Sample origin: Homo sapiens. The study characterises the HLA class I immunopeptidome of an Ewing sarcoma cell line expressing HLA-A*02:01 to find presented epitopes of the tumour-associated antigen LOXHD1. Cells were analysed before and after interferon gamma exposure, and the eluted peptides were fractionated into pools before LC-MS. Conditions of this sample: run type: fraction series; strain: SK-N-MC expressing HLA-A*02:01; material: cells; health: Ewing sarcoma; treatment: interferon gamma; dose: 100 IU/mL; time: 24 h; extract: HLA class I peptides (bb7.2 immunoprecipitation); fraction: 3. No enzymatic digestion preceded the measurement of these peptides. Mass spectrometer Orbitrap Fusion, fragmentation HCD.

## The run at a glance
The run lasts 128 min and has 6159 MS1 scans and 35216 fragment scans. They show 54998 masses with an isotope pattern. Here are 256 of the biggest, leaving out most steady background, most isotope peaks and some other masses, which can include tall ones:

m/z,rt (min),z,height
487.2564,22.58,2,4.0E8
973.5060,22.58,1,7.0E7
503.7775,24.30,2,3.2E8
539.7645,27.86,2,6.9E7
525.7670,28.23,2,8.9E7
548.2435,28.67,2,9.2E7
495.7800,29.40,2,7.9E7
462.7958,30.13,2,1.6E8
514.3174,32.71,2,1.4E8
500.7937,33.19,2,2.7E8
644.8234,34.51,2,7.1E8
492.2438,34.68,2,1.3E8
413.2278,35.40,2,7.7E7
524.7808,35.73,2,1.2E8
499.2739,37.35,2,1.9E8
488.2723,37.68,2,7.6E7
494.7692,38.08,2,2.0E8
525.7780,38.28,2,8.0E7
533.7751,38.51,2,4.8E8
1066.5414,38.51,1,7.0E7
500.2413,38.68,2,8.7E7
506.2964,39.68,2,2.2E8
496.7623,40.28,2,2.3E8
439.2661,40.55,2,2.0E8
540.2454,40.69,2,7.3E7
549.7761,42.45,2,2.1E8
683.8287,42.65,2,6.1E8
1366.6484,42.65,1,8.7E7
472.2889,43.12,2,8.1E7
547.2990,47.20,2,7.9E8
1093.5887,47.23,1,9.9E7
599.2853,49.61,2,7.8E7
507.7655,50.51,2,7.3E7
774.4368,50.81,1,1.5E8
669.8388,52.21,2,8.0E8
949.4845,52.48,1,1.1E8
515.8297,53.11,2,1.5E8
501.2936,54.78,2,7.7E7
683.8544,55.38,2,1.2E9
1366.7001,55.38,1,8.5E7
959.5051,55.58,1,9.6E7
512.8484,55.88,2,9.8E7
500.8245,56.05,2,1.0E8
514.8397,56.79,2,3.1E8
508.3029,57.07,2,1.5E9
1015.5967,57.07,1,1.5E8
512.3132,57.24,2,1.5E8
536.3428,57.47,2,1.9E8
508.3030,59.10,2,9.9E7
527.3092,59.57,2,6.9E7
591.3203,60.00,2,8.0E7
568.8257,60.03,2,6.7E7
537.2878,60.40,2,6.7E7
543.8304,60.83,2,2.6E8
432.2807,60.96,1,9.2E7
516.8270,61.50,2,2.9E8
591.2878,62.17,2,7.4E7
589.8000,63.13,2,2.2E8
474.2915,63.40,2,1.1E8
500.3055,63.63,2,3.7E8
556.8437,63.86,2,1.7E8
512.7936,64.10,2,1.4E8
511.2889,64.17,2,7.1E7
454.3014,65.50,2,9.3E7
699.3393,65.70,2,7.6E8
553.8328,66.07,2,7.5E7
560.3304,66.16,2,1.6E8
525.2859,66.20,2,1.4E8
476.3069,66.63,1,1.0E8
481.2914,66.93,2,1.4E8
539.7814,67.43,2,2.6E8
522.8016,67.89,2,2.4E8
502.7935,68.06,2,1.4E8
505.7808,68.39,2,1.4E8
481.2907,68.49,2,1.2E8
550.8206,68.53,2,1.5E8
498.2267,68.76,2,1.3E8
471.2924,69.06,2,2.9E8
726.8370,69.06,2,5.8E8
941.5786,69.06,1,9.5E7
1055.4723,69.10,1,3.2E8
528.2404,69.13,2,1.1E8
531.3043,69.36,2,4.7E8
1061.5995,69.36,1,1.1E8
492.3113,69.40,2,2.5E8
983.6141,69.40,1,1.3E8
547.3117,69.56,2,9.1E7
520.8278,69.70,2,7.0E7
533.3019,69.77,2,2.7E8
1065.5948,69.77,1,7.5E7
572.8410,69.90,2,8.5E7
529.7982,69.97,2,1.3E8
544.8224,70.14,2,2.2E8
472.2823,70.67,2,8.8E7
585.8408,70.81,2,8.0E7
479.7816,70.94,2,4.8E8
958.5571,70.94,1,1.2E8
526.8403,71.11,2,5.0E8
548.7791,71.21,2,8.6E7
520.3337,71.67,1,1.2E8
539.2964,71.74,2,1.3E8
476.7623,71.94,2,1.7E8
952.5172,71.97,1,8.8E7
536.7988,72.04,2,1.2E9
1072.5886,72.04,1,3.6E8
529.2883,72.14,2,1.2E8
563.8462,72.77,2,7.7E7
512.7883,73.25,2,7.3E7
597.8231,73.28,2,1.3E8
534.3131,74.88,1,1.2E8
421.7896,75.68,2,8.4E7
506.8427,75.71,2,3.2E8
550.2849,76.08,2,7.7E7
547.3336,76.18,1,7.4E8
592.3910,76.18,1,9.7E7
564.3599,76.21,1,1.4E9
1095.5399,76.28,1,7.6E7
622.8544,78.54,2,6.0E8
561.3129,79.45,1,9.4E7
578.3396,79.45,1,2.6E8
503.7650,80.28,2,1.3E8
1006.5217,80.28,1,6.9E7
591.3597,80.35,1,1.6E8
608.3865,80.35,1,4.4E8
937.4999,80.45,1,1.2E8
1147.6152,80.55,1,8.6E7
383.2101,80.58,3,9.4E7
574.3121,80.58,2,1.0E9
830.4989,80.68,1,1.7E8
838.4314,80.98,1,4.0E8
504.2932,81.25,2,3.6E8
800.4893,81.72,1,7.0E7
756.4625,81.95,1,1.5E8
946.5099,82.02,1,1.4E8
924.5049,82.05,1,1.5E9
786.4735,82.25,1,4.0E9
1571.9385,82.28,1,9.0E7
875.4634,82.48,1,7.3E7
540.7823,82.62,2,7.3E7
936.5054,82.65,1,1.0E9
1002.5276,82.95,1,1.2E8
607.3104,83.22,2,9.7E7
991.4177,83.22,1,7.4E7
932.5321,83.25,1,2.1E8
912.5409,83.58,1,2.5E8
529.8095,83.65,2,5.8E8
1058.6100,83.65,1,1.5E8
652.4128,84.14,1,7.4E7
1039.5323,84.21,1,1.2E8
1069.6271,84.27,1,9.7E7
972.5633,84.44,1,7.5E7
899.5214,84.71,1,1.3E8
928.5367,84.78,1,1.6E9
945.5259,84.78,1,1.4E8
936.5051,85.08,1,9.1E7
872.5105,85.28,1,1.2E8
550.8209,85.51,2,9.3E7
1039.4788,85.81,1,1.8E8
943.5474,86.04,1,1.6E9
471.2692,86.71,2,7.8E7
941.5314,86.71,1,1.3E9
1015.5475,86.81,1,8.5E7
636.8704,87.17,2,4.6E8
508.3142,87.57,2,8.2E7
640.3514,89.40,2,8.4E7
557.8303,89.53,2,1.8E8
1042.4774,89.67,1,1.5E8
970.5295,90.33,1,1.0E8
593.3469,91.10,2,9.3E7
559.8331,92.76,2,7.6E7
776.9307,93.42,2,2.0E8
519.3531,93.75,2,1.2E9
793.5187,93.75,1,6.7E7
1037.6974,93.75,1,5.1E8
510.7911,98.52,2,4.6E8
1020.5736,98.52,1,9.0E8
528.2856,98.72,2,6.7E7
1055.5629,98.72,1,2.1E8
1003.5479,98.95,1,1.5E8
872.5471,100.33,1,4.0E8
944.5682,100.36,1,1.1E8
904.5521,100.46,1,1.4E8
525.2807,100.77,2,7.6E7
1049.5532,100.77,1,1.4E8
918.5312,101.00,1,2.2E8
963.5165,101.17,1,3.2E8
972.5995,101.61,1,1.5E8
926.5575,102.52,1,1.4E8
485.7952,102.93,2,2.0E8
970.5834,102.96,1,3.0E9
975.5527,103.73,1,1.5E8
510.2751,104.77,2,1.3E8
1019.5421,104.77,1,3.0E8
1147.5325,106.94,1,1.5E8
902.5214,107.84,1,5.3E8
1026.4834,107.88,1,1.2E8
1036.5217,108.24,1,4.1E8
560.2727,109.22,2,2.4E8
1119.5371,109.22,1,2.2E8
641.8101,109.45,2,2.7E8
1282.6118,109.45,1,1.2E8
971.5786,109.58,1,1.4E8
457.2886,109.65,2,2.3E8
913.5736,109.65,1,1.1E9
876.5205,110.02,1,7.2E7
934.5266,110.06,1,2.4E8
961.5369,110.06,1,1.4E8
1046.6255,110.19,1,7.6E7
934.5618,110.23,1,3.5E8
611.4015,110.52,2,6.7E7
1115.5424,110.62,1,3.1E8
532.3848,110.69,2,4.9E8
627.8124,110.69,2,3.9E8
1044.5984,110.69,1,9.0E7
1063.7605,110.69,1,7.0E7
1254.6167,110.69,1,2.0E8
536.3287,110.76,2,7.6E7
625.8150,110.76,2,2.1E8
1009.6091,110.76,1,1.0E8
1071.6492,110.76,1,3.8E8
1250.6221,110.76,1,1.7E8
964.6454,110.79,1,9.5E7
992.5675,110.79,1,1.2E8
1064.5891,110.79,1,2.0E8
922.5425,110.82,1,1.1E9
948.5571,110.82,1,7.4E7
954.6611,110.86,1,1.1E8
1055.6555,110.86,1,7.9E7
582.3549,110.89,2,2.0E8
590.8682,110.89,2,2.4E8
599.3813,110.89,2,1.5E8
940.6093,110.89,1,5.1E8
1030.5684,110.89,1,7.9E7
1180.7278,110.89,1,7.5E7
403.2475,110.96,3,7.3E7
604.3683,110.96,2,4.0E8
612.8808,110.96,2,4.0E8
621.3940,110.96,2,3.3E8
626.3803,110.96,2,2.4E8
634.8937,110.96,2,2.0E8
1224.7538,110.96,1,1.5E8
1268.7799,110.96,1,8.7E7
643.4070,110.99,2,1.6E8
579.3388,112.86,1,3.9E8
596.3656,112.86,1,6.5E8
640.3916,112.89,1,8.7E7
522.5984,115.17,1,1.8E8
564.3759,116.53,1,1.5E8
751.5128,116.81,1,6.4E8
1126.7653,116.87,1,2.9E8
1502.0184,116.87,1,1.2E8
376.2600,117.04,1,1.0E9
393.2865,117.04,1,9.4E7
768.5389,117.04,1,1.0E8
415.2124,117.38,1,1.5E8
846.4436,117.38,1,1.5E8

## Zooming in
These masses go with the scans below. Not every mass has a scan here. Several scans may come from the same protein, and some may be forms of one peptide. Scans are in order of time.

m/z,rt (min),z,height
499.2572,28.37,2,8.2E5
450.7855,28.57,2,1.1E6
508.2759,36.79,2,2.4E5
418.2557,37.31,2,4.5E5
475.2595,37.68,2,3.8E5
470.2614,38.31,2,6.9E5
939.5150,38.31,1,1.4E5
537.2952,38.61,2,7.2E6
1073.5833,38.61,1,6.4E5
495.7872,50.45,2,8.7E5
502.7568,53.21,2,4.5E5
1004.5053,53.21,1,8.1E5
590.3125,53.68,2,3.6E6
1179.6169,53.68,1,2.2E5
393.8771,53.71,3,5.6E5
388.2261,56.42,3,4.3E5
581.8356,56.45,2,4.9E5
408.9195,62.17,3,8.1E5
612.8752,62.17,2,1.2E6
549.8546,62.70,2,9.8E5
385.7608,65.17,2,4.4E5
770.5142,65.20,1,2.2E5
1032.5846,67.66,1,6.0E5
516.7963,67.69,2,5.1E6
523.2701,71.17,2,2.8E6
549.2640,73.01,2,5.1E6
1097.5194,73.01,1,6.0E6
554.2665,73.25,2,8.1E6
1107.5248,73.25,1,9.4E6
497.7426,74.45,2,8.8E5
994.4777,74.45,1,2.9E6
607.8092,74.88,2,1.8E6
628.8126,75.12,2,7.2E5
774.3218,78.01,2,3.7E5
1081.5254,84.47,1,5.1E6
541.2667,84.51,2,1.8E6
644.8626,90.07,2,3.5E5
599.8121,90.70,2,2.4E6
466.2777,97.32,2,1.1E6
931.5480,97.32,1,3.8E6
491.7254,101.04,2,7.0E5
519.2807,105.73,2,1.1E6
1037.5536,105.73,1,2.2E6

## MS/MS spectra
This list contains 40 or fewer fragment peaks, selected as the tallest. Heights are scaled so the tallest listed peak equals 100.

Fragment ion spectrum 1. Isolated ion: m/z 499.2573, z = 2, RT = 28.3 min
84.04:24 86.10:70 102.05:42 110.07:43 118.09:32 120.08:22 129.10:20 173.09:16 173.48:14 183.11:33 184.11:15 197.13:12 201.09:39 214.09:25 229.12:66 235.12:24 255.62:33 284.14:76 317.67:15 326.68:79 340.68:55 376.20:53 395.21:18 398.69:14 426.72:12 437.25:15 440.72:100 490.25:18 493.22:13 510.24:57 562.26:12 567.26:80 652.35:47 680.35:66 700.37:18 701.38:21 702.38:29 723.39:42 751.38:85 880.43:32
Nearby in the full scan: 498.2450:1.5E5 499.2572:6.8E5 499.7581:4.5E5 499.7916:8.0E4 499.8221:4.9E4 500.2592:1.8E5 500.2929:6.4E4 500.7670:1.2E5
Assignment: RTHDGLAEV 99%
Peak annotations:
ion	m/z
immonium E-H2O	84.04
immonium L/I	86.10
immonium E	102.05
immonium H	110.07
y(1)	118.09
internal AE-CO	173.09
internal AE	201.09
y(2)-H2O	229.12
b(4)^2	255.62
b(5)^2	284.14
b(6)^2	340.68
b(7)^2	376.20
b(3)	395.21
b(8)^2	440.72
prec-H2O^2	490.25
b(4)-NH3	493.22
b(4)	510.24
b(5)	567.26
a(6)	652.35
b(6)	680.35
a(7)	723.39
b(7)	751.38
b(8)	880.43

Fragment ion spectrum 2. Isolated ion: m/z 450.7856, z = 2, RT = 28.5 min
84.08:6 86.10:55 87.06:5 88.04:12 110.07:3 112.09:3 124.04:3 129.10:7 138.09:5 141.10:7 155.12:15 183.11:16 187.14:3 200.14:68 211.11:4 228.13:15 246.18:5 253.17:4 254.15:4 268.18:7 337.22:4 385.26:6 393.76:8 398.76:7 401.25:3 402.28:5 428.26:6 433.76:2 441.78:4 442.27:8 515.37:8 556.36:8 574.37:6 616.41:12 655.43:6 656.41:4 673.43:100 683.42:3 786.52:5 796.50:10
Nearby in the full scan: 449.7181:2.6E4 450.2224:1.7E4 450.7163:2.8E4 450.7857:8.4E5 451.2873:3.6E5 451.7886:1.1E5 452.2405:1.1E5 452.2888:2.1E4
Assignment: NLGTIRKV 99%
Peak annotations:
ion	m/z
immonium K-NH3	84.08
immonium L/I	86.10
a(1)	87.06
immonium R-NH3	112.09
a(2)	200.14
b(2)-NH3	211.11
b(2)	228.13
y(2)	246.18
y(6)^2	337.22
y(3)-NH3	385.26
y(7)^2	393.76
y(3)	402.28
internal GTIR	428.26
prec-H2O^2	441.78
prec-NH3^2	442.27
y(4)	515.37
y(5)	616.41
y(6)-H2O	655.43
y(6)-NH3	656.41
y(6)	673.43
y(7)	786.52

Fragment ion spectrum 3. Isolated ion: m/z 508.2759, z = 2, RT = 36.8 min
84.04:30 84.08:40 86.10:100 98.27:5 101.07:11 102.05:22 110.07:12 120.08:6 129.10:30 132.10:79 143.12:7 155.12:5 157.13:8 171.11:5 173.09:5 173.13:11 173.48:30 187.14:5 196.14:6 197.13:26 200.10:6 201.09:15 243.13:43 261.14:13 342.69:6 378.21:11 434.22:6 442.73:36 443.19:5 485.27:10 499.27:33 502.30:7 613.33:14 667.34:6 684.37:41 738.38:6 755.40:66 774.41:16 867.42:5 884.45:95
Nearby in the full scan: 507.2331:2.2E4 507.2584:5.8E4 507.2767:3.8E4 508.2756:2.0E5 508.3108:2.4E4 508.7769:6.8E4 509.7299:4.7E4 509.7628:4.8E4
Assignment: KLNEQAAEL 99%
Peak annotations:
ion	m/z
immonium E-H2O	84.04
immonium K-NH3	84.08
immonium L/I	86.10
immonium Q	101.07
immonium E	102.05
y(1)	132.10
internal AE-CO	173.09
internal QA	200.10
internal AE	201.09
y(2)-H2O	243.13
y(2)	261.14
b(6)^2	342.69
b(7)^2	378.21
b(8)-NH3^2	434.22
b(8)^2	442.73
internal NEQA	443.19
b(4)	485.27
prec-H2O^2	499.27
b(5)	613.33
b(6)-NH3	667.34
b(6)	684.37
b(7)-NH3	738.38
b(7)	755.40
b(8)-NH3	867.42
b(8)	884.45

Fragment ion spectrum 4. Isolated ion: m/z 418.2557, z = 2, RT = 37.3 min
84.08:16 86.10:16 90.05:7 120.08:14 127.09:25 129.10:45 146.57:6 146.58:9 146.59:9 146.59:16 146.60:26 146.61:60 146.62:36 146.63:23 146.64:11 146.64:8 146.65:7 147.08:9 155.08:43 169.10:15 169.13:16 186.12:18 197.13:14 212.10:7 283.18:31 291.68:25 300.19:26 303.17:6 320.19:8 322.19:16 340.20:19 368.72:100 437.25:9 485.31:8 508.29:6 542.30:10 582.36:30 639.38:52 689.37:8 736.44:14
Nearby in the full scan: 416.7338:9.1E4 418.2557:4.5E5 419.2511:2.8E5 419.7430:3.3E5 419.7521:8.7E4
Assignment: VPGPGKPAL 95%
Peak annotations:
ion	m/z
immonium K-NH3	84.08
immonium L/I	86.10
internal PG-CO	127.09
internal PG	155.08
internal PA	169.10
a(2)	169.13
internal GK	186.12
b(2)	197.13
internal GPG	212.10
internal PGK	283.18
y(6)^2	291.68
y(3)	300.19
y(7)^2	320.19
internal GPGK	340.20
y(8)^2	368.72
internal PGPGK	437.25
y(5)	485.31
y(6)	582.36
y(7)	639.38
y(8)	736.44

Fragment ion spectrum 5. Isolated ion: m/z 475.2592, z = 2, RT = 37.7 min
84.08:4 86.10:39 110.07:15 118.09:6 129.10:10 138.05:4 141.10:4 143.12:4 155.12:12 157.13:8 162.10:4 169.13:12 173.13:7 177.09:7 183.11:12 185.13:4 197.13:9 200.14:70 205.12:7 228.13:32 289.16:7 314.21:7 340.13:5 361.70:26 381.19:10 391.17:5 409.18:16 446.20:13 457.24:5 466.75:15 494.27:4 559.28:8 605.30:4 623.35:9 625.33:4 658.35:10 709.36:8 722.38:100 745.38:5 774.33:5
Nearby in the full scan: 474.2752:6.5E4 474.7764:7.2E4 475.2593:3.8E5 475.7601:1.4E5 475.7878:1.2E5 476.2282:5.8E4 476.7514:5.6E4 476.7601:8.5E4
Assignment: NLPSSHPVV 98%
Peak annotations:
ion	m/z
immonium L/I	86.10
immonium H	110.07
y(1)	118.09
internal PV-CO	169.13
internal PV	197.13
a(2)	200.14
b(2)	228.13
y(3)	314.21
y(7)^2	361.70
internal PSSH	409.18
internal PSSHPV	605.30
y(6)	625.33
y(7)	722.38

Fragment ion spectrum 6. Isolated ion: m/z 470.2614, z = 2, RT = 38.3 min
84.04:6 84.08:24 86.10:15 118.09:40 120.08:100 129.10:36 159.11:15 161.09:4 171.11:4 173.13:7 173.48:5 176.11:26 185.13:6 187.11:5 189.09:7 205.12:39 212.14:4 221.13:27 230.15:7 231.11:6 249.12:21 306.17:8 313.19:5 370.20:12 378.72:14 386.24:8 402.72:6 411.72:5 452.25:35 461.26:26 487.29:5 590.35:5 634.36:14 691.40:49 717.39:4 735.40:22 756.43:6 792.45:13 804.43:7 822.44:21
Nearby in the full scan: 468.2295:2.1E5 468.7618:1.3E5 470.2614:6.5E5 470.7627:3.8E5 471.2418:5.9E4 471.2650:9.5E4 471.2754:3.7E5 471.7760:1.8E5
Assignment: FTTKGVTSV 99%
Peak annotations:
ion	m/z
immonium K-NH3	84.08
y(1)	118.09
immonium F	120.08
internal TS-CO	161.09
y(2)-H2O	187.11
internal TS	189.09
y(2)	205.12
internal TK-H2O	212.14
a(2)	221.13
internal TK	230.15
b(2)-H2O	231.11
b(2)	249.12
y(3)	306.17
internal TKGV	386.24
b(8)-H2O^2	402.72
b(8)^2	411.72
prec-H2O^2	461.26
y(6)	590.35
b(6)	634.36
y(7)	691.40
b(7)-H2O	717.39
b(7)	735.40
y(8)	792.45
b(8)-H2O	804.43
b(8)	822.44

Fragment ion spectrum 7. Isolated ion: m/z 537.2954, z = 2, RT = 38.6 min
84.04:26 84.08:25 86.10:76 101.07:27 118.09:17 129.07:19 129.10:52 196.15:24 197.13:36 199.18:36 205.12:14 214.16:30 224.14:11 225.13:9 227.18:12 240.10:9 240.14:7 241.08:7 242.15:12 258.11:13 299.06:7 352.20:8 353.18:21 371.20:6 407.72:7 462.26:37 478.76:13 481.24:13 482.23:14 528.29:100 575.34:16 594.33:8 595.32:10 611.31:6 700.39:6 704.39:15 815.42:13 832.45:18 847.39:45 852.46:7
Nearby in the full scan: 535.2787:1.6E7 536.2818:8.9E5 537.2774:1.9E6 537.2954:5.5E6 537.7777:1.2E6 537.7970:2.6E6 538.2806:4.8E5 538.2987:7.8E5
Assignment: QIQEIKESV 99%
Peak annotations:
ion	m/z
immonium E-H2O	84.04
immonium K-NH3	84.08
immonium L/I	86.10
a(1)	101.07
y(1)	118.09
y(2)	205.12
a(2)	214.16
b(2)-H2O	224.14
b(2)-NH3	225.13
internal QE-H2O	240.10
b(2)	242.15
internal QE	258.11
b(3)-H2O	352.20
b(3)-NH3	353.18
internal IQE	371.20
y(7)-H2O^2	407.72
y(4)	462.26
b(8)^2	478.76
b(4)-H2O	481.24
b(4)-NH3	482.23
prec-H2O^2	528.29
y(5)	575.34
b(5)-H2O	594.33
b(5)-NH3	595.32
y(6)	704.39
y(7)-NH3	815.42
y(7)	832.45
b(7)-NH3	852.46

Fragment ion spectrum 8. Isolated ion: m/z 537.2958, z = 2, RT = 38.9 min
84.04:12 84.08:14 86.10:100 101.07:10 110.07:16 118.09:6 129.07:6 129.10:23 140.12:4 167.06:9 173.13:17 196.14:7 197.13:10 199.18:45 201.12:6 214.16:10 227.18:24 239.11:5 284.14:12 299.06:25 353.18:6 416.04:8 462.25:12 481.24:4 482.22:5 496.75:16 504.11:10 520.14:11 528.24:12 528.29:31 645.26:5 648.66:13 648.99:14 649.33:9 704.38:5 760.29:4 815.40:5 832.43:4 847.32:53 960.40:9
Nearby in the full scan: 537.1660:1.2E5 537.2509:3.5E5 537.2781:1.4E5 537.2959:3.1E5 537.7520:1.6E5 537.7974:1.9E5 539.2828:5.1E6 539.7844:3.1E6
The same precursor as scan 7 and at about the same time. The peaks in common include scan 7's y(1), y(4), y(6) and y(7).
Assignment: QIQEIKESV 99%
Peak annotations:
ion	m/z
immonium E-H2O	84.04
immonium K-NH3	84.08
immonium L/I	86.10
a(1)	101.07
y(1)	118.09
a(2)	214.16
b(3)-NH3	353.18
y(4)	462.25
b(4)-H2O	481.24
b(4)-NH3	482.22
prec-H2O^2	528.29
y(6)	704.38
y(7)	832.43

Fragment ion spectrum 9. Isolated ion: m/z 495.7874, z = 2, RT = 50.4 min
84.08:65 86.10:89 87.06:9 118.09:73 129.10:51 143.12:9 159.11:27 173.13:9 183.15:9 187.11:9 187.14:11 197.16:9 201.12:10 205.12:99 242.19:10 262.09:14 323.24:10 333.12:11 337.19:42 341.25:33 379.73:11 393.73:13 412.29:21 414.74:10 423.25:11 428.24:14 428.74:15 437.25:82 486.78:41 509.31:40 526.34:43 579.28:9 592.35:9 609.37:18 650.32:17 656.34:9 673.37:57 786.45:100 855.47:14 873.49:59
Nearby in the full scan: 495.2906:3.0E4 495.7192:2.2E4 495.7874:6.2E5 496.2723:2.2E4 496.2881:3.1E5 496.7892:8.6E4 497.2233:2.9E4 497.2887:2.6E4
Assignment: KLVANM[+15.9949]LSV 99%
Peak annotations:
ion	m/z
immonium K-NH3	84.08
immonium L/I	86.10
immonium N	87.06
y(1)	118.09
internal LS-CO	173.13
y(2)-H2O	187.11
internal LS	201.12
y(2)	205.12
b(2)	242.19
internal NM[+15.9949]	262.09
b(3)-H2O	323.24
internal ANM[+15.9949]	333.12
b(6)^2	337.19
b(3)	341.25
b(7)^2	393.73
b(4)	412.29
b(8)-H2O^2	428.24
b(8)-NH3^2	428.74
b(8)^2	437.25
prec-H2O^2	486.78
b(5)-NH3	509.31
b(5)	526.34
y(5)	579.28
b(6)-CH4SO	609.37
y(6)	650.32
b(6)-NH3	656.34
b(6)	673.37
b(7)	786.45
b(8)-H2O	855.47
b(8)	873.49

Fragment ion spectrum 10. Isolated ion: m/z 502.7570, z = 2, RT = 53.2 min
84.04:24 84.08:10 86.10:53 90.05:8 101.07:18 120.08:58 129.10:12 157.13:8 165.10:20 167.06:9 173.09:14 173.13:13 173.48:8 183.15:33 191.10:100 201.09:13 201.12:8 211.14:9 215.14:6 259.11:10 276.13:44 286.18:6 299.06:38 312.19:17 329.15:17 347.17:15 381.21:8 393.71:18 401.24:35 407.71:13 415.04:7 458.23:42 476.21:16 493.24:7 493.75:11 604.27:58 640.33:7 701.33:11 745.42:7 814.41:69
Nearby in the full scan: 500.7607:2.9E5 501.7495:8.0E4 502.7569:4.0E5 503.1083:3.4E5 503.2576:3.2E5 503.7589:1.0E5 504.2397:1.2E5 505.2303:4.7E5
Assignment: FQAEQPITA 99%
Peak annotations:
ion	m/z
immonium E-H2O	84.04
immonium L/I	86.10
y(1)	90.05
immonium Q	101.07
immonium F	120.08
y(2)-H2O	173.09
internal PI-CO	183.15
y(2)	191.10
internal AE	201.09
internal PI	211.14
internal IT	215.14
b(2)-NH3	259.11
b(2)	276.13
y(3)-H2O	286.18
internal PIT	312.19
internal QAE	329.15
b(3)	347.17
y(4)	401.24
b(4)	476.21
prec-H2O^2	493.75
b(5)	604.27
y(6)-H2O	640.33
b(6)	701.33
b(7)	814.41

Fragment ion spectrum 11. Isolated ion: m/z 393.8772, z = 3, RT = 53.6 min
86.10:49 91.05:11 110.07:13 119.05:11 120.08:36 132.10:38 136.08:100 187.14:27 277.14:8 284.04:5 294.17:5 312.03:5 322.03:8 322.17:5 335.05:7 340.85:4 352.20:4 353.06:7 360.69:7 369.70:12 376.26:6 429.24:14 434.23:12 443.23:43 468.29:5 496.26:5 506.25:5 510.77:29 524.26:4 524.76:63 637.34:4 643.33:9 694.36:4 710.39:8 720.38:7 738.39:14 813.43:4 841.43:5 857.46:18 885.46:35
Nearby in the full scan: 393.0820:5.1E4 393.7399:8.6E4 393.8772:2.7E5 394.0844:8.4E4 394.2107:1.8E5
Assignment: TLHRETFYL 99%
Peak annotations:
ion	m/z
immonium L/I	86.10
immonium H	110.07
immonium F	120.08
y(1)	132.10
immonium Y	136.08
a(2)	187.14
internal HR	294.17
b(3)	352.20
b(6)-H2O^2	360.69
b(6)^2	369.70
b(7)-H2O^2	434.23
b(7)^2	443.23
internal HRET	524.26
b(8)^2	524.76
b(5)	637.34
a(6)	710.39
b(6)-H2O	720.38
b(6)	738.39
a(7)	857.46
b(7)	885.46

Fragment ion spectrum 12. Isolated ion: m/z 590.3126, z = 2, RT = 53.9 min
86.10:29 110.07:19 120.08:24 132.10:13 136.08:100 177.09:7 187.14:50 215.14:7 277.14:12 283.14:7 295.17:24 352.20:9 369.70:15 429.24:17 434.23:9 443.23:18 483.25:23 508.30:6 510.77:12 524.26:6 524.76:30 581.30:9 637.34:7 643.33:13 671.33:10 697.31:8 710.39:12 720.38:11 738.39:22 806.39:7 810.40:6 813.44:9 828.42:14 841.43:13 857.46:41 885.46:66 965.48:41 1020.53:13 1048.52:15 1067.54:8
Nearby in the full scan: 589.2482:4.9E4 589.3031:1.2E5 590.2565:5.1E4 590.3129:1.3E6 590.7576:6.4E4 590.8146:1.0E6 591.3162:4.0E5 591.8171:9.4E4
Same neutral mass as scan 11, at another charge and at about the same time. Shared peaks include that scan's b(3), b(5), b(6), b(6)^2, b(7), b(7)^2, b(8)^2 and y(1).
Assignment: TLHRETFYL 99%
Peak annotations:
ion	m/z
immonium L/I	86.10
immonium H	110.07
immonium F	120.08
y(1)	132.10
immonium Y	136.08
a(2)	187.14
b(2)	215.14
y(2)	295.17
b(3)	352.20
b(6)^2	369.70
b(7)-H2O^2	434.23
b(7)^2	443.23
y(7)^2	483.25
b(4)	508.30
internal HRET	524.26
b(8)^2	524.76
prec-H2O^2	581.30
b(5)	637.34
a(6)	710.39
b(6)-H2O	720.38
b(6)	738.39
y(6)	828.42
a(7)	857.46
b(7)	885.46
y(7)	965.48
a(8)	1020.53
b(8)	1048.52

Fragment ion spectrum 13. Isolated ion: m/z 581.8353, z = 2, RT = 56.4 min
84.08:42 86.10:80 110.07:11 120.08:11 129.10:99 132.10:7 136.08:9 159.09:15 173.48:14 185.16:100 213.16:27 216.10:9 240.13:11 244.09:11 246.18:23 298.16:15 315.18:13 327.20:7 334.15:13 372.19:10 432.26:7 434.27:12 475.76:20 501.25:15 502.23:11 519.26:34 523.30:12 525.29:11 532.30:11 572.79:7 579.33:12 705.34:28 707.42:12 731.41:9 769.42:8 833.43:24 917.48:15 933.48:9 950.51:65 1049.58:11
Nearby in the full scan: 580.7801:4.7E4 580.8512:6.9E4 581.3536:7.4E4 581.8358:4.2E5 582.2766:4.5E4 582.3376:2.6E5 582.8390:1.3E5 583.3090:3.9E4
Assignment: LVNEKFWKV 99%
Peak annotations:
ion	m/z
immonium K-NH3	84.08
immonium L/I	86.10
immonium F	120.08
immonium W	159.09
a(2)	185.16
b(2)	213.16
internal NE-CO	216.10
internal NE	244.09
y(2)	246.18
internal WK	315.18
b(3)	327.20
internal FW	334.15
internal NEK	372.19
y(3)	432.26
y(7)^2	475.76
internal NEKF	519.26
b(8)^2	523.30
y(8)^2	525.29
y(4)	579.33
y(5)	707.42
b(6)	731.41
b(7)	917.48
y(7)-NH3	933.48
y(7)	950.51
y(8)	1049.58

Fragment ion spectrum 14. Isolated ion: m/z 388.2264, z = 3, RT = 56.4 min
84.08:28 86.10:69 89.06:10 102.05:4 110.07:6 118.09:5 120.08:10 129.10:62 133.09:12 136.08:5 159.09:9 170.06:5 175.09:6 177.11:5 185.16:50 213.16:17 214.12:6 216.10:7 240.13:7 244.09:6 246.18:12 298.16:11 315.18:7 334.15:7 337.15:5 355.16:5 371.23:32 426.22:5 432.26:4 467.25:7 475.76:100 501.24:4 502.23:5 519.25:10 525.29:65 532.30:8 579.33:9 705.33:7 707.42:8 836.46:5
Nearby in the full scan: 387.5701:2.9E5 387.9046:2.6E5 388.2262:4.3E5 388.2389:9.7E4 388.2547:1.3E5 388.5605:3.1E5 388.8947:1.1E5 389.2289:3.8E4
Same neutral mass as scan 13, in a different charge state and at about the same time. The peaks in common include scan 13's b(2), y(2), y(3), y(4), y(5), y(7)^2 and y(8)^2.
Assignment: LVNEKFWKV 99%
Peak annotations:
ion	m/z
immonium K-NH3	84.08
immonium L/I	86.10
immonium E	102.05
y(1)	118.09
immonium F	120.08
immonium W	159.09
a(2)	185.16
b(2)	213.16
internal VN	214.12
internal NE-CO	216.10
internal NE	244.09
y(2)	246.18
internal WK	315.18
internal FW	334.15
y(3)	432.26
y(7)-NH3^2	467.25
y(7)^2	475.76
internal NEKF	519.25
y(8)^2	525.29
y(4)	579.33
y(5)	707.42
y(6)	836.46

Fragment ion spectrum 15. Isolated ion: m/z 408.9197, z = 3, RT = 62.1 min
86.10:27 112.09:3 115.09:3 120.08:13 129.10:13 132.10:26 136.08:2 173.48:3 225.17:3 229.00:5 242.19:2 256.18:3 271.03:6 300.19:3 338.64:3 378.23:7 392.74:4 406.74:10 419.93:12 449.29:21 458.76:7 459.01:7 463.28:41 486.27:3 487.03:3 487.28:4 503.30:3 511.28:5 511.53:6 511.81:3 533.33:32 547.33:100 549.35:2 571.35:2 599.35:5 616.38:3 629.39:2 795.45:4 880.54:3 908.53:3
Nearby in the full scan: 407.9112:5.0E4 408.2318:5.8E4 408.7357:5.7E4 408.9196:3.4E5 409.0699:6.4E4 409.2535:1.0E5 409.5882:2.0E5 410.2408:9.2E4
Assignment: RLISERGLPAL 99%
Peak annotations:
ion	m/z
immonium L/I	86.10
immonium R-NH3	112.09
y(1)	132.10
y(3)	300.19
b(6)^2	378.23
b(7)^2	406.74
b(8)^2	463.28
internal ISER	486.27
b(9)-NH3^2	503.30
b(9)^2	511.81
b(10)^2	547.33
a(5)	571.35
b(5)	599.35
b(7)-NH3	795.45
b(8)-NH3	908.53

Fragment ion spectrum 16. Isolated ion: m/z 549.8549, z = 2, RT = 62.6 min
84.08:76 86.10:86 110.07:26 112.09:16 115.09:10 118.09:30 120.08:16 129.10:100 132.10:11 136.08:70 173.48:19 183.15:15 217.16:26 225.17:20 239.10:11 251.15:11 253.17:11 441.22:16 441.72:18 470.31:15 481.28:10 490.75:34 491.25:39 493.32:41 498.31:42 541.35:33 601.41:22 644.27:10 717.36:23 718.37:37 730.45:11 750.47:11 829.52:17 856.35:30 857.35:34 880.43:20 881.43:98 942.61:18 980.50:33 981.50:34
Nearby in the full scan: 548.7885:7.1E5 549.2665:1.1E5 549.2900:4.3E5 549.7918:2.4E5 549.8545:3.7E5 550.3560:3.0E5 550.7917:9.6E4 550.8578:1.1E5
Assignment: RLVEIRTVL 99%
Peak annotations:
ion	m/z
immonium L/I	86.10
immonium R-NH3	112.09
y(1)	132.10
b(2)-NH3	253.17
y(4)-H2O	470.31
b(4)-NH3	481.28
b(4)	498.31
prec-NH3^2	541.35
y(5)	601.41
y(6)	730.45
b(6)-NH3	750.47
y(7)	829.52
y(8)	942.61

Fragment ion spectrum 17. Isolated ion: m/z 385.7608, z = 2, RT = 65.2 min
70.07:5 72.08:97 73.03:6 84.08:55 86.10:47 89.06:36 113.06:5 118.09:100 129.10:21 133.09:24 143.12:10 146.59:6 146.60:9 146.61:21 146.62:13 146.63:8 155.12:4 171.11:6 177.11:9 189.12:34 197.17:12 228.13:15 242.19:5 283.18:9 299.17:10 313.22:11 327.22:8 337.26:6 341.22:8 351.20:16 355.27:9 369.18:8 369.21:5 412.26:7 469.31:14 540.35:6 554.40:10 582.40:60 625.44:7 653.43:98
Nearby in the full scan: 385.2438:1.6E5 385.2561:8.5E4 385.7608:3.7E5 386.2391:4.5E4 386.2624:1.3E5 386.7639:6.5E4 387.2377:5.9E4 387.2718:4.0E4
Assignment: KLLGGLAV 98%
Peak annotations:
ion	m/z
immonium V	72.08
immonium K-NH3	84.08
immonium L/I	86.10
y(1)	118.09
y(2)-H2O	171.11
y(2)	189.12
internal LGG	228.13
b(2)	242.19
internal GGLA	299.17
b(7)^2	327.22
b(3)-H2O	337.26
y(4)-H2O	341.22
b(3)	355.27
b(5)	469.31
a(6)	554.40
b(6)	582.40
a(7)	625.44
b(7)	653.43

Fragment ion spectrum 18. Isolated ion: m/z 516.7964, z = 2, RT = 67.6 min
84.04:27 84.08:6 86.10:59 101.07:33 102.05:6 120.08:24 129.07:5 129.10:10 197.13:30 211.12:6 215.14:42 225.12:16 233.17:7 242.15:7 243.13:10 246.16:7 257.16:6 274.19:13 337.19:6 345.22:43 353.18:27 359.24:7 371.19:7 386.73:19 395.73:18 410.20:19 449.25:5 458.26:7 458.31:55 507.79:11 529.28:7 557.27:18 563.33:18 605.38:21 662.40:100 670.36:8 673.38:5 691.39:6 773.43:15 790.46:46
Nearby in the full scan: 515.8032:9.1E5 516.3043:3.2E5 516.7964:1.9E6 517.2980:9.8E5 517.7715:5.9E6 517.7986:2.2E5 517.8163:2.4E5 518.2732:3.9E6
Assignment: ELQGFIARV 99%
Peak annotations:
ion	m/z
immonium E-H2O	84.04
immonium L/I	86.10
immonium Q	101.07
a(1)	102.05
immonium F	120.08
a(2)	215.14
b(2)-H2O	225.12
internal LQ	242.15
b(2)	243.13
y(2)-NH3	257.16
y(2)	274.19
y(3)	345.22
b(3)-H2O	353.18
b(3)	371.19
y(7)^2	395.73
b(4)-H2O	410.20
b(8)-H2O^2	449.25
b(8)^2	458.26
y(4)	458.31
prec-H2O^2	507.79
b(5)-H2O	557.27
y(5)	605.38
y(6)	662.40
b(6)-H2O	670.36
y(7)-NH3	773.43
y(7)	790.46

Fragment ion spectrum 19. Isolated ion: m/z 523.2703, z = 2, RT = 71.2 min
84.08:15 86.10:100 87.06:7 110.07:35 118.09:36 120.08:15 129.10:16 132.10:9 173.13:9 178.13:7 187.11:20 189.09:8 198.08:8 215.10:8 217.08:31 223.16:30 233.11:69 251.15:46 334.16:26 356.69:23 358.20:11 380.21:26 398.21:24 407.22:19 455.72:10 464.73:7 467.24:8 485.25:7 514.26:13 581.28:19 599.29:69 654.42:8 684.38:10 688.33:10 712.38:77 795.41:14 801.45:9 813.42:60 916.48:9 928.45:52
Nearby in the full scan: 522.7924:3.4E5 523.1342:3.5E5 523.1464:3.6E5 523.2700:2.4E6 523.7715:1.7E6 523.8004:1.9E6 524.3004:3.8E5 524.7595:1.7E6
Assignment: HLFSNITDV 99%
Peak annotations:
ion	m/z
immonium L/I	86.10
immonium N	87.06
immonium H	110.07
y(1)	118.09
immonium F	120.08
internal TD-CO	189.09
y(2)-H2O	215.10
internal TD	217.08
a(2)	223.16
y(2)	233.11
b(2)	251.15
y(3)	334.16
b(6)^2	356.69
b(3)-H2O	380.21
b(3)	398.21
b(7)^2	407.22
b(8)-H2O^2	455.72
b(8)^2	464.73
b(4)-H2O	467.24
b(4)	485.25
prec-H2O^2	514.26
b(5)-H2O	581.28
b(5)	599.29
a(6)	684.38
b(6)	712.38
b(7)-H2O	795.41
b(7)	813.42
b(8)	928.45

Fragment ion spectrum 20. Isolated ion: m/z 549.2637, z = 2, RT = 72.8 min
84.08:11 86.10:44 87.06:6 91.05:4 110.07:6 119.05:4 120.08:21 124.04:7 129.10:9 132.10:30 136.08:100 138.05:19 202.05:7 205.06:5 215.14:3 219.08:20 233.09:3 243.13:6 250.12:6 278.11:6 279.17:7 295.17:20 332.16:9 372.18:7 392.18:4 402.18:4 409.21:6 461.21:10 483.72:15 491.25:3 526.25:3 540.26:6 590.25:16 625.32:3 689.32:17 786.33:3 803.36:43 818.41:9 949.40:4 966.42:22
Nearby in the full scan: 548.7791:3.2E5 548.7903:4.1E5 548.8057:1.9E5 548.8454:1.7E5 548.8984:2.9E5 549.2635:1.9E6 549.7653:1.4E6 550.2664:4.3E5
Assignment: AM[+15.9949]LEEVNYI 99%
Peak annotations:
ion	m/z
immonium L/I	86.10
immonium N	87.06
y(1)	132.10
immonium Y	136.08
internal LE-CO	215.14
b(2)	219.08
internal LE	243.13
internal NY-CO	250.12
internal NY	278.11
y(2)	295.17
b(3)	332.16
internal LEE	372.18
y(3)-NH3	392.18
y(3)	409.21
b(4)	461.21
y(4)-NH3	491.25
b(5)-CH4SO	526.25
prec-H2O^2	540.26
b(5)	590.25
b(6)-CH4SO	625.32
b(6)	689.32
b(7)-NH3	786.33
b(7)	803.36
b(8)-NH3	949.40
b(8)	966.42

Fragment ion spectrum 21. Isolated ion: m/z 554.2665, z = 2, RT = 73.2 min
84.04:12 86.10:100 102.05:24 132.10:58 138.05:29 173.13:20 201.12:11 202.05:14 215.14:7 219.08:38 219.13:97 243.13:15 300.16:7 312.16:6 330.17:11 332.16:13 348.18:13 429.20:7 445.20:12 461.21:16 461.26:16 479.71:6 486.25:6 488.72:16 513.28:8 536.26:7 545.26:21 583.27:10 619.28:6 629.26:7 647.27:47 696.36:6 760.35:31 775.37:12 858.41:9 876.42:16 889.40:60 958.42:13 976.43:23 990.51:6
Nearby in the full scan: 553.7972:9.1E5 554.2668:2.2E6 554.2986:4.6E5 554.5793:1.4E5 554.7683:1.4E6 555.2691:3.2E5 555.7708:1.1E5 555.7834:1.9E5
Assignment: AM[+15.9949]IEGEIESL 99%
Peak annotations:
ion	m/z
immonium E-H2O	84.04
immonium L/I	86.10
immonium E	102.05
y(1)	132.10
y(2)-H2O	201.12
internal IE-CO	215.14
b(2)	219.08
y(2)	219.13
internal IE	243.13
internal IEG	300.16
y(3)-H2O	330.17
b(3)	332.16
y(3)	348.18
internal IEGE	429.20
b(4)	461.21
y(4)	461.26
prec-H2O^2	545.26
b(6)-CH4SO	583.27
a(6)	619.28
b(6)-H2O	629.26
b(6)	647.27
b(7)-CH4SO	696.36
b(7)	760.35
b(8)	889.40
b(9)-H2O	958.42
b(9)	976.43

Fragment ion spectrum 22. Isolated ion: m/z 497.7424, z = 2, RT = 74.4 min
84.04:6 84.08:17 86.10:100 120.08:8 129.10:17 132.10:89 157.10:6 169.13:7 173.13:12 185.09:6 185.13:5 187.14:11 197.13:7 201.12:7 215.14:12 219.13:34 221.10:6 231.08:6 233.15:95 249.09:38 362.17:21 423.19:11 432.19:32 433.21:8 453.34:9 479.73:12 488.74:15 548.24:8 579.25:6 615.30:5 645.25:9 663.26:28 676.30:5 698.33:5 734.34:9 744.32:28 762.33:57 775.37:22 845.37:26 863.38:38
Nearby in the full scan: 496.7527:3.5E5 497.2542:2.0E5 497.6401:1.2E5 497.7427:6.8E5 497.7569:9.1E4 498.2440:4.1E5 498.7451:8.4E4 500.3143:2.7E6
Assignment: M[+15.9949]TLADDVTL 99%
Peak annotations:
ion	m/z
immonium L/I	86.10
y(1)	132.10
internal VT-CO	173.13
b(2)-CH4SO	185.09
internal LA	185.13
internal VT	201.12
y(2)-H2O	215.14
a(2)	221.10
b(2)-H2O	231.08
y(2)	233.15
b(2)	249.09
b(3)	362.17
b(4)	433.21
prec-H2O^2	488.74
b(5)	548.24
y(6)-H2O	615.30
b(6)-H2O	645.25
b(6)	663.26
b(7)-CH4SO	698.33
a(7)	734.34
b(7)-H2O	744.32
b(7)	762.33
b(8)-H2O	845.37
b(8)	863.38

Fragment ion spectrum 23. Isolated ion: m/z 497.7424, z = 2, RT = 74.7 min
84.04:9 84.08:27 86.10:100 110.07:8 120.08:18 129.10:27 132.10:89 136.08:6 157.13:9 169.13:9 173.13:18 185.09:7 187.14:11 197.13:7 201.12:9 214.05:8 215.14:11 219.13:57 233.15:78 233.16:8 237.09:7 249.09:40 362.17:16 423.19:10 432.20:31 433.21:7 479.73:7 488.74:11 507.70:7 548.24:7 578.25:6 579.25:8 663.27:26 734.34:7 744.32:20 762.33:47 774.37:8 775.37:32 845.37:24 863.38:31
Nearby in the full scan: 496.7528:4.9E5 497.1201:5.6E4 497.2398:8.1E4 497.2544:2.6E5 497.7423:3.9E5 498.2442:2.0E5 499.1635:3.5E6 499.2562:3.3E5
The same precursor as scan 22 and at about the same time. The peaks in common include that scan's b(3), b(4), b(5), b(6), b(7), b(8), y(1) and y(2).
Assignment: M[+15.9949]TLADDVTL 99%
Peak annotations:
ion	m/z
immonium L/I	86.10
y(1)	132.10
internal VT-CO	173.13
b(2)-CH4SO	185.09
internal VT	201.12
y(2)-H2O	215.14
y(2)	233.15
b(2)	249.09
b(3)	362.17
b(4)	433.21
prec-H2O^2	488.74
b(5)	548.24
b(6)	663.27
a(7)	734.34
b(7)-H2O	744.32
b(7)	762.33
b(8)-H2O	845.37
b(8)	863.38

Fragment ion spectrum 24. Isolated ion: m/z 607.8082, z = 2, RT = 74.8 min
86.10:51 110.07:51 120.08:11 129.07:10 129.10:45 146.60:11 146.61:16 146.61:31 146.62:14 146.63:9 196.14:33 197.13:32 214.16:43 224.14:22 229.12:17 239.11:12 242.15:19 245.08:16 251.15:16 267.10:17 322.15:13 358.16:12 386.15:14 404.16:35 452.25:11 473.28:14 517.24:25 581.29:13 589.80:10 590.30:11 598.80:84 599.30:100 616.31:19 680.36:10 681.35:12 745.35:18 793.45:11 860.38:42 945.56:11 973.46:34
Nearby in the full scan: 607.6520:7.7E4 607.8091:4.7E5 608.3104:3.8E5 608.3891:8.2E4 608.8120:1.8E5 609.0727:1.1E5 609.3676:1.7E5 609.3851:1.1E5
Assignment: QLLDEVLHTM[+15.9949] 99%
Peak annotations:
ion	m/z
immonium L/I	86.10
immonium H	110.07
a(2)	214.16
b(2)-H2O	224.14
internal LD	229.12
internal HT	239.11
b(2)	242.15
internal DE	245.08
internal LH	251.15
y(2)	267.10
internal LDE	358.16
y(3)-H2O	386.15
y(3)	404.16
b(4)-H2O	452.25
y(4)	517.24
b(5)-H2O	581.29
prec-H2O^2	598.80
b(5)	599.30
y(5)	616.31
b(6)-H2O	680.36
y(6)-CH4SO	681.35
y(6)	745.35
b(7)-H2O	793.45
y(7)	860.38
y(8)	973.46

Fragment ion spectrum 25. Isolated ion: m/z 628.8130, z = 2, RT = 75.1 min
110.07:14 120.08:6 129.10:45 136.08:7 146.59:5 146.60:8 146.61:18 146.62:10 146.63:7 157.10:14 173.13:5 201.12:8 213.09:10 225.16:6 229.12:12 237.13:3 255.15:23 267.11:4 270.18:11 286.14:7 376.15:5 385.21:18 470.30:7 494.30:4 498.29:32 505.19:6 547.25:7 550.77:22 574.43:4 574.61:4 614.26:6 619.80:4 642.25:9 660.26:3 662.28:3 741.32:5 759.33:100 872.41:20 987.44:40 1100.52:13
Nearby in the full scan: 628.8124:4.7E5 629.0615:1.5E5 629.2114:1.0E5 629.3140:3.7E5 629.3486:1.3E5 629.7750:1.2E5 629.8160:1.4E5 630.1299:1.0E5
Assignment: GVIDLPDYEHV 99%
Peak annotations:
ion	m/z
immonium H	110.07
a(2)	129.10
immonium Y	136.08
b(2)	157.10
internal ID-CO	201.12
internal PD	213.09
internal ID	229.12
y(2)-H2O	237.13
y(2)	255.15
internal EH	267.11
b(3)	270.18
internal PDY	376.15
b(4)	385.21
a(5)	470.30
b(5)	498.29
internal PDYE	505.19
y(4)	547.25
y(9)^2	550.77
prec-H2O^2	619.80
internal PDYEH	642.25
y(5)	662.28
y(6)-H2O	741.32
y(6)	759.33
y(7)	872.41
y(8)	987.44
y(9)	1100.52

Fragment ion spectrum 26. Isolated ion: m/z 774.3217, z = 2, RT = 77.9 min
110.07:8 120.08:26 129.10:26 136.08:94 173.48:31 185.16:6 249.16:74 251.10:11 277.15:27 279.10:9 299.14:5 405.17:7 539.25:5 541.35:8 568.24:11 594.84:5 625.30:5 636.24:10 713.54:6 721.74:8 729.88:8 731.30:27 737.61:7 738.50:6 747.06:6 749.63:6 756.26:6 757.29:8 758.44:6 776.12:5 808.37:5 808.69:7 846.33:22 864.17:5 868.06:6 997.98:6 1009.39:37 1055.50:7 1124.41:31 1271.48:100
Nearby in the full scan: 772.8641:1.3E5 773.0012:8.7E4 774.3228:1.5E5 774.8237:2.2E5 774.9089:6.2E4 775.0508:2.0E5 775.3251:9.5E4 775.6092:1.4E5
Assignment: YIFDYDYYRDD 99%
Peak annotations:
ion	m/z
immonium F	120.08
immonium Y	136.08
a(2)	249.16
internal DY-CO	251.10
b(2)	277.15
internal DY	279.10
y(3)	405.17
b(4)	539.25
y(4)	568.24
y(9)^2	636.24
y(5)	731.30
y(6)	846.33
y(7)	1009.39
y(8)	1124.41
y(9)	1271.48

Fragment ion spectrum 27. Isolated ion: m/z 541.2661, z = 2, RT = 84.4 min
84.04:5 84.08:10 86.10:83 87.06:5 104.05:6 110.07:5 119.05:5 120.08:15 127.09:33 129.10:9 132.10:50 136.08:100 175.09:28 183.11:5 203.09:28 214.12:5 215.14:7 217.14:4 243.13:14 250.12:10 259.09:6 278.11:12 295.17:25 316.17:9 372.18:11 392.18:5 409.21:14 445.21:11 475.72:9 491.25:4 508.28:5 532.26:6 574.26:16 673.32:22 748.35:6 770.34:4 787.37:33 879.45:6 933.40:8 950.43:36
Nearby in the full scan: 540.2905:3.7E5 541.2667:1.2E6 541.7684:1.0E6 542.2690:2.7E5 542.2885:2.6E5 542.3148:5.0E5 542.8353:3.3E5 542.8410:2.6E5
Compared with scan 20, this peptide measures about 16.00 Da lighter. The peaks in common include that scan's y(1), y(2) and y(3). Shifted by that mass: that scan's b(2) to 203.09, b(3) to 316.17, b(4) to 445.21, b(5) to 574.26, b(6) to 673.32.
Assignment: AMLEEVNYI 99%
Peak annotations:
ion	m/z
immonium E-H2O	84.04
immonium L/I	86.10
immonium N	87.06
immonium M	104.05
y(1)	132.10
immonium Y	136.08
a(2)	175.09
b(2)	203.09
internal VN	214.12
internal LE-CO	215.14
internal LE	243.13
internal NY-CO	250.12
internal EE	259.09
internal NY	278.11
y(2)	295.17
b(3)	316.17
internal LEE	372.18
y(3)-NH3	392.18
y(3)	409.21
b(4)	445.21
y(4)-NH3	491.25
y(4)	508.28
prec-H2O^2	532.26
b(5)	574.26
b(6)	673.32
y(6)-H2O	748.35
b(7)-NH3	770.34
b(7)	787.37
y(7)	879.45
b(8)-NH3	933.40
b(8)	950.43

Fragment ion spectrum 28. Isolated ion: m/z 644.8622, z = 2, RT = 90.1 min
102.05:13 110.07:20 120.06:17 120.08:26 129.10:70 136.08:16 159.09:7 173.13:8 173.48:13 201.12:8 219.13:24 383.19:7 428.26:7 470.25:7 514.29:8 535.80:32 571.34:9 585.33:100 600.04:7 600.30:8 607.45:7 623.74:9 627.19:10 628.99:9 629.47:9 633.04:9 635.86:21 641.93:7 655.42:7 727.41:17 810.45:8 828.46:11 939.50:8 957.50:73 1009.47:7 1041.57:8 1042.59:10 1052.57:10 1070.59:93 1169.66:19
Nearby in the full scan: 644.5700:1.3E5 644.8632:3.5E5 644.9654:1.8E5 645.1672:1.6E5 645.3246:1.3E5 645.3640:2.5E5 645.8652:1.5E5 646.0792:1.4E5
Assignment: KLWEGLTELVT 99%
Peak annotations:
ion	m/z
y(1)-H2O	102.05
y(1)	120.06
immonium W	159.09
y(2)-H2O	201.12
y(2)	219.13
b(3)	428.26
b(8)-H2O^2	470.25
b(9)^2	535.80
b(10)^2	585.33
prec-H2O^2	635.86
b(6)	727.41
b(7)-H2O	810.45
b(7)	828.46
b(8)-H2O	939.50
b(8)	957.50
a(9)	1042.59
b(9)-H2O	1052.57
b(9)	1070.59
b(10)	1169.66

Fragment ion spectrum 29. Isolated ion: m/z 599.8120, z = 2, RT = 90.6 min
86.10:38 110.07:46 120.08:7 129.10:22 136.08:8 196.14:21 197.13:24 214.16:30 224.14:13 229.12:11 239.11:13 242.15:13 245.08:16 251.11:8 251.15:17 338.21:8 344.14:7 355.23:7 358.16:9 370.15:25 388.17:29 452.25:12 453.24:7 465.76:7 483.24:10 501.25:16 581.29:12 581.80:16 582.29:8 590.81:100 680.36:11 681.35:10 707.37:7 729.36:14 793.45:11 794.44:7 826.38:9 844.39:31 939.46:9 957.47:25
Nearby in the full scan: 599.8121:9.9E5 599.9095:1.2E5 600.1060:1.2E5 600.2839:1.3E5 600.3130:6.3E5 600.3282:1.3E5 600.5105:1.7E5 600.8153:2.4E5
Relative to scan 24, this peptide measures about 15.99 Da lighter. The peaks in common include scan 24's b(2). Moved by the same mass: scan 24's y(2) to 251.11, y(3) to 388.17, y(4) to 501.25, y(6) to 729.36, y(7) to 844.39.
Assignment: QLLDEVLHTM 99%
Peak annotations:
ion	m/z
immonium L/I	86.10
immonium H	110.07
a(2)	214.16
b(2)-H2O	224.14
internal LD	229.12
internal HT	239.11
b(2)	242.15
internal DE	245.08
y(2)	251.11
internal LH	251.15
b(3)-NH3	338.21
internal DEV	344.14
b(3)	355.23
internal LDE	358.16
y(3)-H2O	370.15
y(3)	388.17
b(4)-H2O	452.25
b(4)-NH3	453.24
b(8)-H2O^2	465.76
y(4)-H2O	483.24
y(4)	501.25
b(5)-H2O	581.29
prec-H2O^2	590.81
b(6)-H2O	680.36
b(6)-NH3	681.35
y(6)	729.36
b(7)-H2O	793.45
y(7)-H2O	826.38
y(7)	844.39
y(8)-H2O	939.46
y(8)	957.47

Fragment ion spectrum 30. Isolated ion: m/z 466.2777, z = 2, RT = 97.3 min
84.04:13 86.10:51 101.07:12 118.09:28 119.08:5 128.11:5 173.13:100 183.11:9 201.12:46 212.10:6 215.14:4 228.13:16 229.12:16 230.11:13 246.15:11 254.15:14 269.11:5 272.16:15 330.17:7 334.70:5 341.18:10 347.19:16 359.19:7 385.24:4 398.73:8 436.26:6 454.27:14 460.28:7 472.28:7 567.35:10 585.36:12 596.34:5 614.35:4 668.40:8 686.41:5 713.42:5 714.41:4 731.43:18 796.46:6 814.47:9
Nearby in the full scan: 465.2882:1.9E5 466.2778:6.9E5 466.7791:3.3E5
Assignment: SIASLLTQV 99%
Peak annotations:
ion	m/z
immonium Q-NH3	84.04
immonium L/I	86.10
immonium Q	101.07
y(1)	118.09
a(2)	173.13
b(2)-H2O	183.11
b(2)	201.12
internal TQ-H2O	212.10
internal LT	215.14
y(2)-H2O	228.13
y(2)-NH3	229.12
internal TQ	230.11
y(2)	246.15
b(3)-H2O	254.15
b(3)	272.16
y(3)-NH3	330.17
b(4)-H2O	341.18
y(3)	347.19
b(4)	359.19
internal IASL	385.24
b(5)-H2O	454.27
y(4)	460.28
b(5)	472.28
b(6)-H2O	567.35
b(6)	585.36
b(7)-H2O	668.40
b(7)	686.41
y(7)-H2O	713.42
y(7)	731.43
b(8)-H2O	796.46
b(8)	814.47

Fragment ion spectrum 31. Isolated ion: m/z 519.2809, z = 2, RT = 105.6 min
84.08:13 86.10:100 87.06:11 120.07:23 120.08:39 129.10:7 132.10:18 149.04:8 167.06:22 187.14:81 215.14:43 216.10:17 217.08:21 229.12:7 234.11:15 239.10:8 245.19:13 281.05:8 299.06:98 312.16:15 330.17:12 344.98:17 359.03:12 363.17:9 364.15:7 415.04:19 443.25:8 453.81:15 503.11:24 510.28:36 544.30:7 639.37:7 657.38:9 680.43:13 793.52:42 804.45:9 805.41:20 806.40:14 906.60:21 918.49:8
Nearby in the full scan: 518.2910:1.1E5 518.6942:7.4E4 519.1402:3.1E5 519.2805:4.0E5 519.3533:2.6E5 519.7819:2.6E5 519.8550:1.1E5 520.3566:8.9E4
Assignment: TLIDTLFNT 98%
Peak annotations:
ion	m/z
immonium L/I	86.10
immonium N	87.06
y(1)	120.07
immonium F	120.08
a(2)	187.14
b(2)	215.14
y(2)-H2O	216.10
y(2)-NH3	217.08
internal ID	229.12
y(2)	234.11
internal IDT-H2O	312.16
internal IDT	330.17
y(3)-H2O	363.17
y(3)-NH3	364.15
b(4)	443.25
prec-H2O^2	510.28
b(5)	544.30
b(6)-H2O	639.37
b(6)	657.38
b(7)	804.45
y(7)-H2O	805.41
y(7)-NH3	806.40
b(8)	918.49

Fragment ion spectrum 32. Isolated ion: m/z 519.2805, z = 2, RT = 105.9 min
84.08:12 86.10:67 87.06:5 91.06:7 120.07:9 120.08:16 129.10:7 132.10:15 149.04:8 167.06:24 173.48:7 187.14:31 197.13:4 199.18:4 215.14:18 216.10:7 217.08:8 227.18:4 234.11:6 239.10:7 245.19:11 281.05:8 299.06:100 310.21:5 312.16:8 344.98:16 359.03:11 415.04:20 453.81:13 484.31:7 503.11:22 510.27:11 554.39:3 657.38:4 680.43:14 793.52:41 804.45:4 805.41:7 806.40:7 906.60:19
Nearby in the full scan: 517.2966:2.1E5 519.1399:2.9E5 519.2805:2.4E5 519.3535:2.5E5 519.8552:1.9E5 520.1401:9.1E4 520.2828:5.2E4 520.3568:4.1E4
The same precursor as scan 31 and at about the same time. The peaks in common include that scan's b(2), b(6), b(7), y(1) and y(2).
Assignment: TLIDTLFNT 98%
Peak annotations:
ion	m/z
immonium L/I	86.10
immonium N	87.06
y(1)	120.07
immonium F	120.08
a(2)	187.14
b(2)-H2O	197.13
b(2)	215.14
y(2)-H2O	216.10
y(2)-NH3	217.08
y(2)	234.11
b(3)-H2O	310.21
prec-H2O^2	510.27
b(6)	657.38
b(7)	804.45
y(7)-H2O	805.41
y(7)-NH3	806.40
Likely also present: KLLEPVLLL (2+), giving y(1) 132.10, y(2) 245.19, b(4) 484.31, y(5) 554.39, b(6) 680.43, b(7) 793.52, b(8) 906.60

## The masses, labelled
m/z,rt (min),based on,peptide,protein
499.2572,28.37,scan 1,RTHDGLAEV,AMER2
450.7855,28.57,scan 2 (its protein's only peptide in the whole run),NLGTIRKV,AVL9 (rests on one peptide)
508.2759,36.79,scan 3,KLNEQAAEL,USP25
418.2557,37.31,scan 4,VPGPGKPAL,AMER2
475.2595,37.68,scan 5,NLPSSHPVV,AMER2
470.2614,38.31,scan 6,FTTKGVTSV,SERPING1
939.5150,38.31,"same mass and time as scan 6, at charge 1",FTTKGVTSV,SERPING1
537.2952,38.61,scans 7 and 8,QIQEIKESV,PSMC1
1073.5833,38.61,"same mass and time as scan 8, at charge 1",QIQEIKESV,PSMC1
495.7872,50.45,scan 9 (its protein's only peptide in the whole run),KLVANM[+15.9949]LSV,PRPS1 (or a close relative) (rests on one peptide)
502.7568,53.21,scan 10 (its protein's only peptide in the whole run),FQAEQPITA,FANCA (rests on one peptide)
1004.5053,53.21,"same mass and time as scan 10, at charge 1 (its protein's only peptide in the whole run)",FQAEQPITA,FANCA (rests on one peptide)
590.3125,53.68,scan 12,TLHRETFYL,CCNE2
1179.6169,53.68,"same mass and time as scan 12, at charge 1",TLHRETFYL,CCNE2
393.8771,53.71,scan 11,TLHRETFYL,CCNE2
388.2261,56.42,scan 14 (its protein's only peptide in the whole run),LVNEKFWKV,RING1 (rests on one peptide)
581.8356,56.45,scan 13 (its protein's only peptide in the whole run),LVNEKFWKV,RING1 (rests on one peptide)
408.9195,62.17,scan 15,RLISERGLPAL,TIPIN
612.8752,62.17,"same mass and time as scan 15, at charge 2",RLISERGLPAL,TIPIN
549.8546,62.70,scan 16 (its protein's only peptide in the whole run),RLVEIRTVL,NGDN (rests on one peptide)
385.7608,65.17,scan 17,KLLGGLAV,RPS3
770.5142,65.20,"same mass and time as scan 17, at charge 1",KLLGGLAV,RPS3
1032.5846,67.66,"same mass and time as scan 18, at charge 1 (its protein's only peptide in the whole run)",ELQGFIARV,COG5 (rests on one peptide)
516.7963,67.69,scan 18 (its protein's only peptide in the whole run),ELQGFIARV,COG5 (rests on one peptide)
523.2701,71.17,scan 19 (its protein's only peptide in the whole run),HLFSNITDV,ARHGEF26 (rests on one peptide)
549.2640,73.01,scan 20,AM[+15.9949]LEEVNYI,CCNE2
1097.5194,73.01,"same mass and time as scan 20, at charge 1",AM[+15.9949]LEEVNYI,CCNE2
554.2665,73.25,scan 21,AM[+15.9949]IEGEIESL,USP25
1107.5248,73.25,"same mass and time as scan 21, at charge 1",AM[+15.9949]IEGEIESL,USP25
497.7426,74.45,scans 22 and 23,M[+15.9949]TLADDVTL,PSMC1
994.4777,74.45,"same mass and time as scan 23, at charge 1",M[+15.9949]TLADDVTL,PSMC1
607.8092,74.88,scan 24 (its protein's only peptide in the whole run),QLLDEVLHTM[+15.9949],SMAD4 (rests on one peptide)
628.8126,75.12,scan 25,GVIDLPDYEHV,TIPIN
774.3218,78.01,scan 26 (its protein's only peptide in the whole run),YIFDYDYYRDD,RALY (rests on one peptide)
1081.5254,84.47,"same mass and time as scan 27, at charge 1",AMLEEVNYI,CCNE2
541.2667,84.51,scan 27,AMLEEVNYI,CCNE2
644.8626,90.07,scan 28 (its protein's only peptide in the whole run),KLWEGLTELVT,RASGRP2 (rests on one peptide)
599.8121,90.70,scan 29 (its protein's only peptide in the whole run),QLLDEVLHTM,SMAD4 (rests on one peptide)
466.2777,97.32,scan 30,SIASLLTQV,SERPING1
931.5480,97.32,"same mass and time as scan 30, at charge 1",SIASLLTQV,SERPING1
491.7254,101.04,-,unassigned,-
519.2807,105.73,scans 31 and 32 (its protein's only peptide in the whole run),TLIDTLFNT,SEPTIN10 (or a close relative) (rests on one peptide)
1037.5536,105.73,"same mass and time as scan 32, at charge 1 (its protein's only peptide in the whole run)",TLIDTLFNT,SEPTIN10 (or a close relative) (rests on one peptide)

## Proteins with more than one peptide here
- Scans 1, 4 and 5: 3 peptides of APC membrane recruitment protein 2 (AMER2, Q8N7J2). These scans cover residues 104-112, 400-408 and 617-625 of its 671 residues.
- Scans 3 and 21: 2 peptides of Ubiquitin carboxyl-terminal hydrolase 25 (USP25, Q9UHP3). These scans cover residues 340-349 and 934-942 of its 1055 residues.
- Scans 6 and 30: 2 peptides of Plasma protease C1 inhibitor (SERPING1, P05155). These scans cover residues 173-181 and 213-221 of its 500 residues.
- Scans 7, 8, 22 and 23: 2 peptides of 26S proteasome regulatory subunit 4 (PSMC1, P62191). These scans cover residues 193-201 and 372-380 of its 440 residues.
- Scans 11, 12, 20 and 27: 2 peptides of G1/S-specific cyclin-E2 (CCNE2, O96020). These scans cover residues 157-165 and 365-373 of its 404 residues.
- Scans 15 and 25: 2 peptides of TIMELESS-interacting protein (TIPIN, Q9BVW5). These scans cover residues 8-18 and 71-81 of its 301 residues.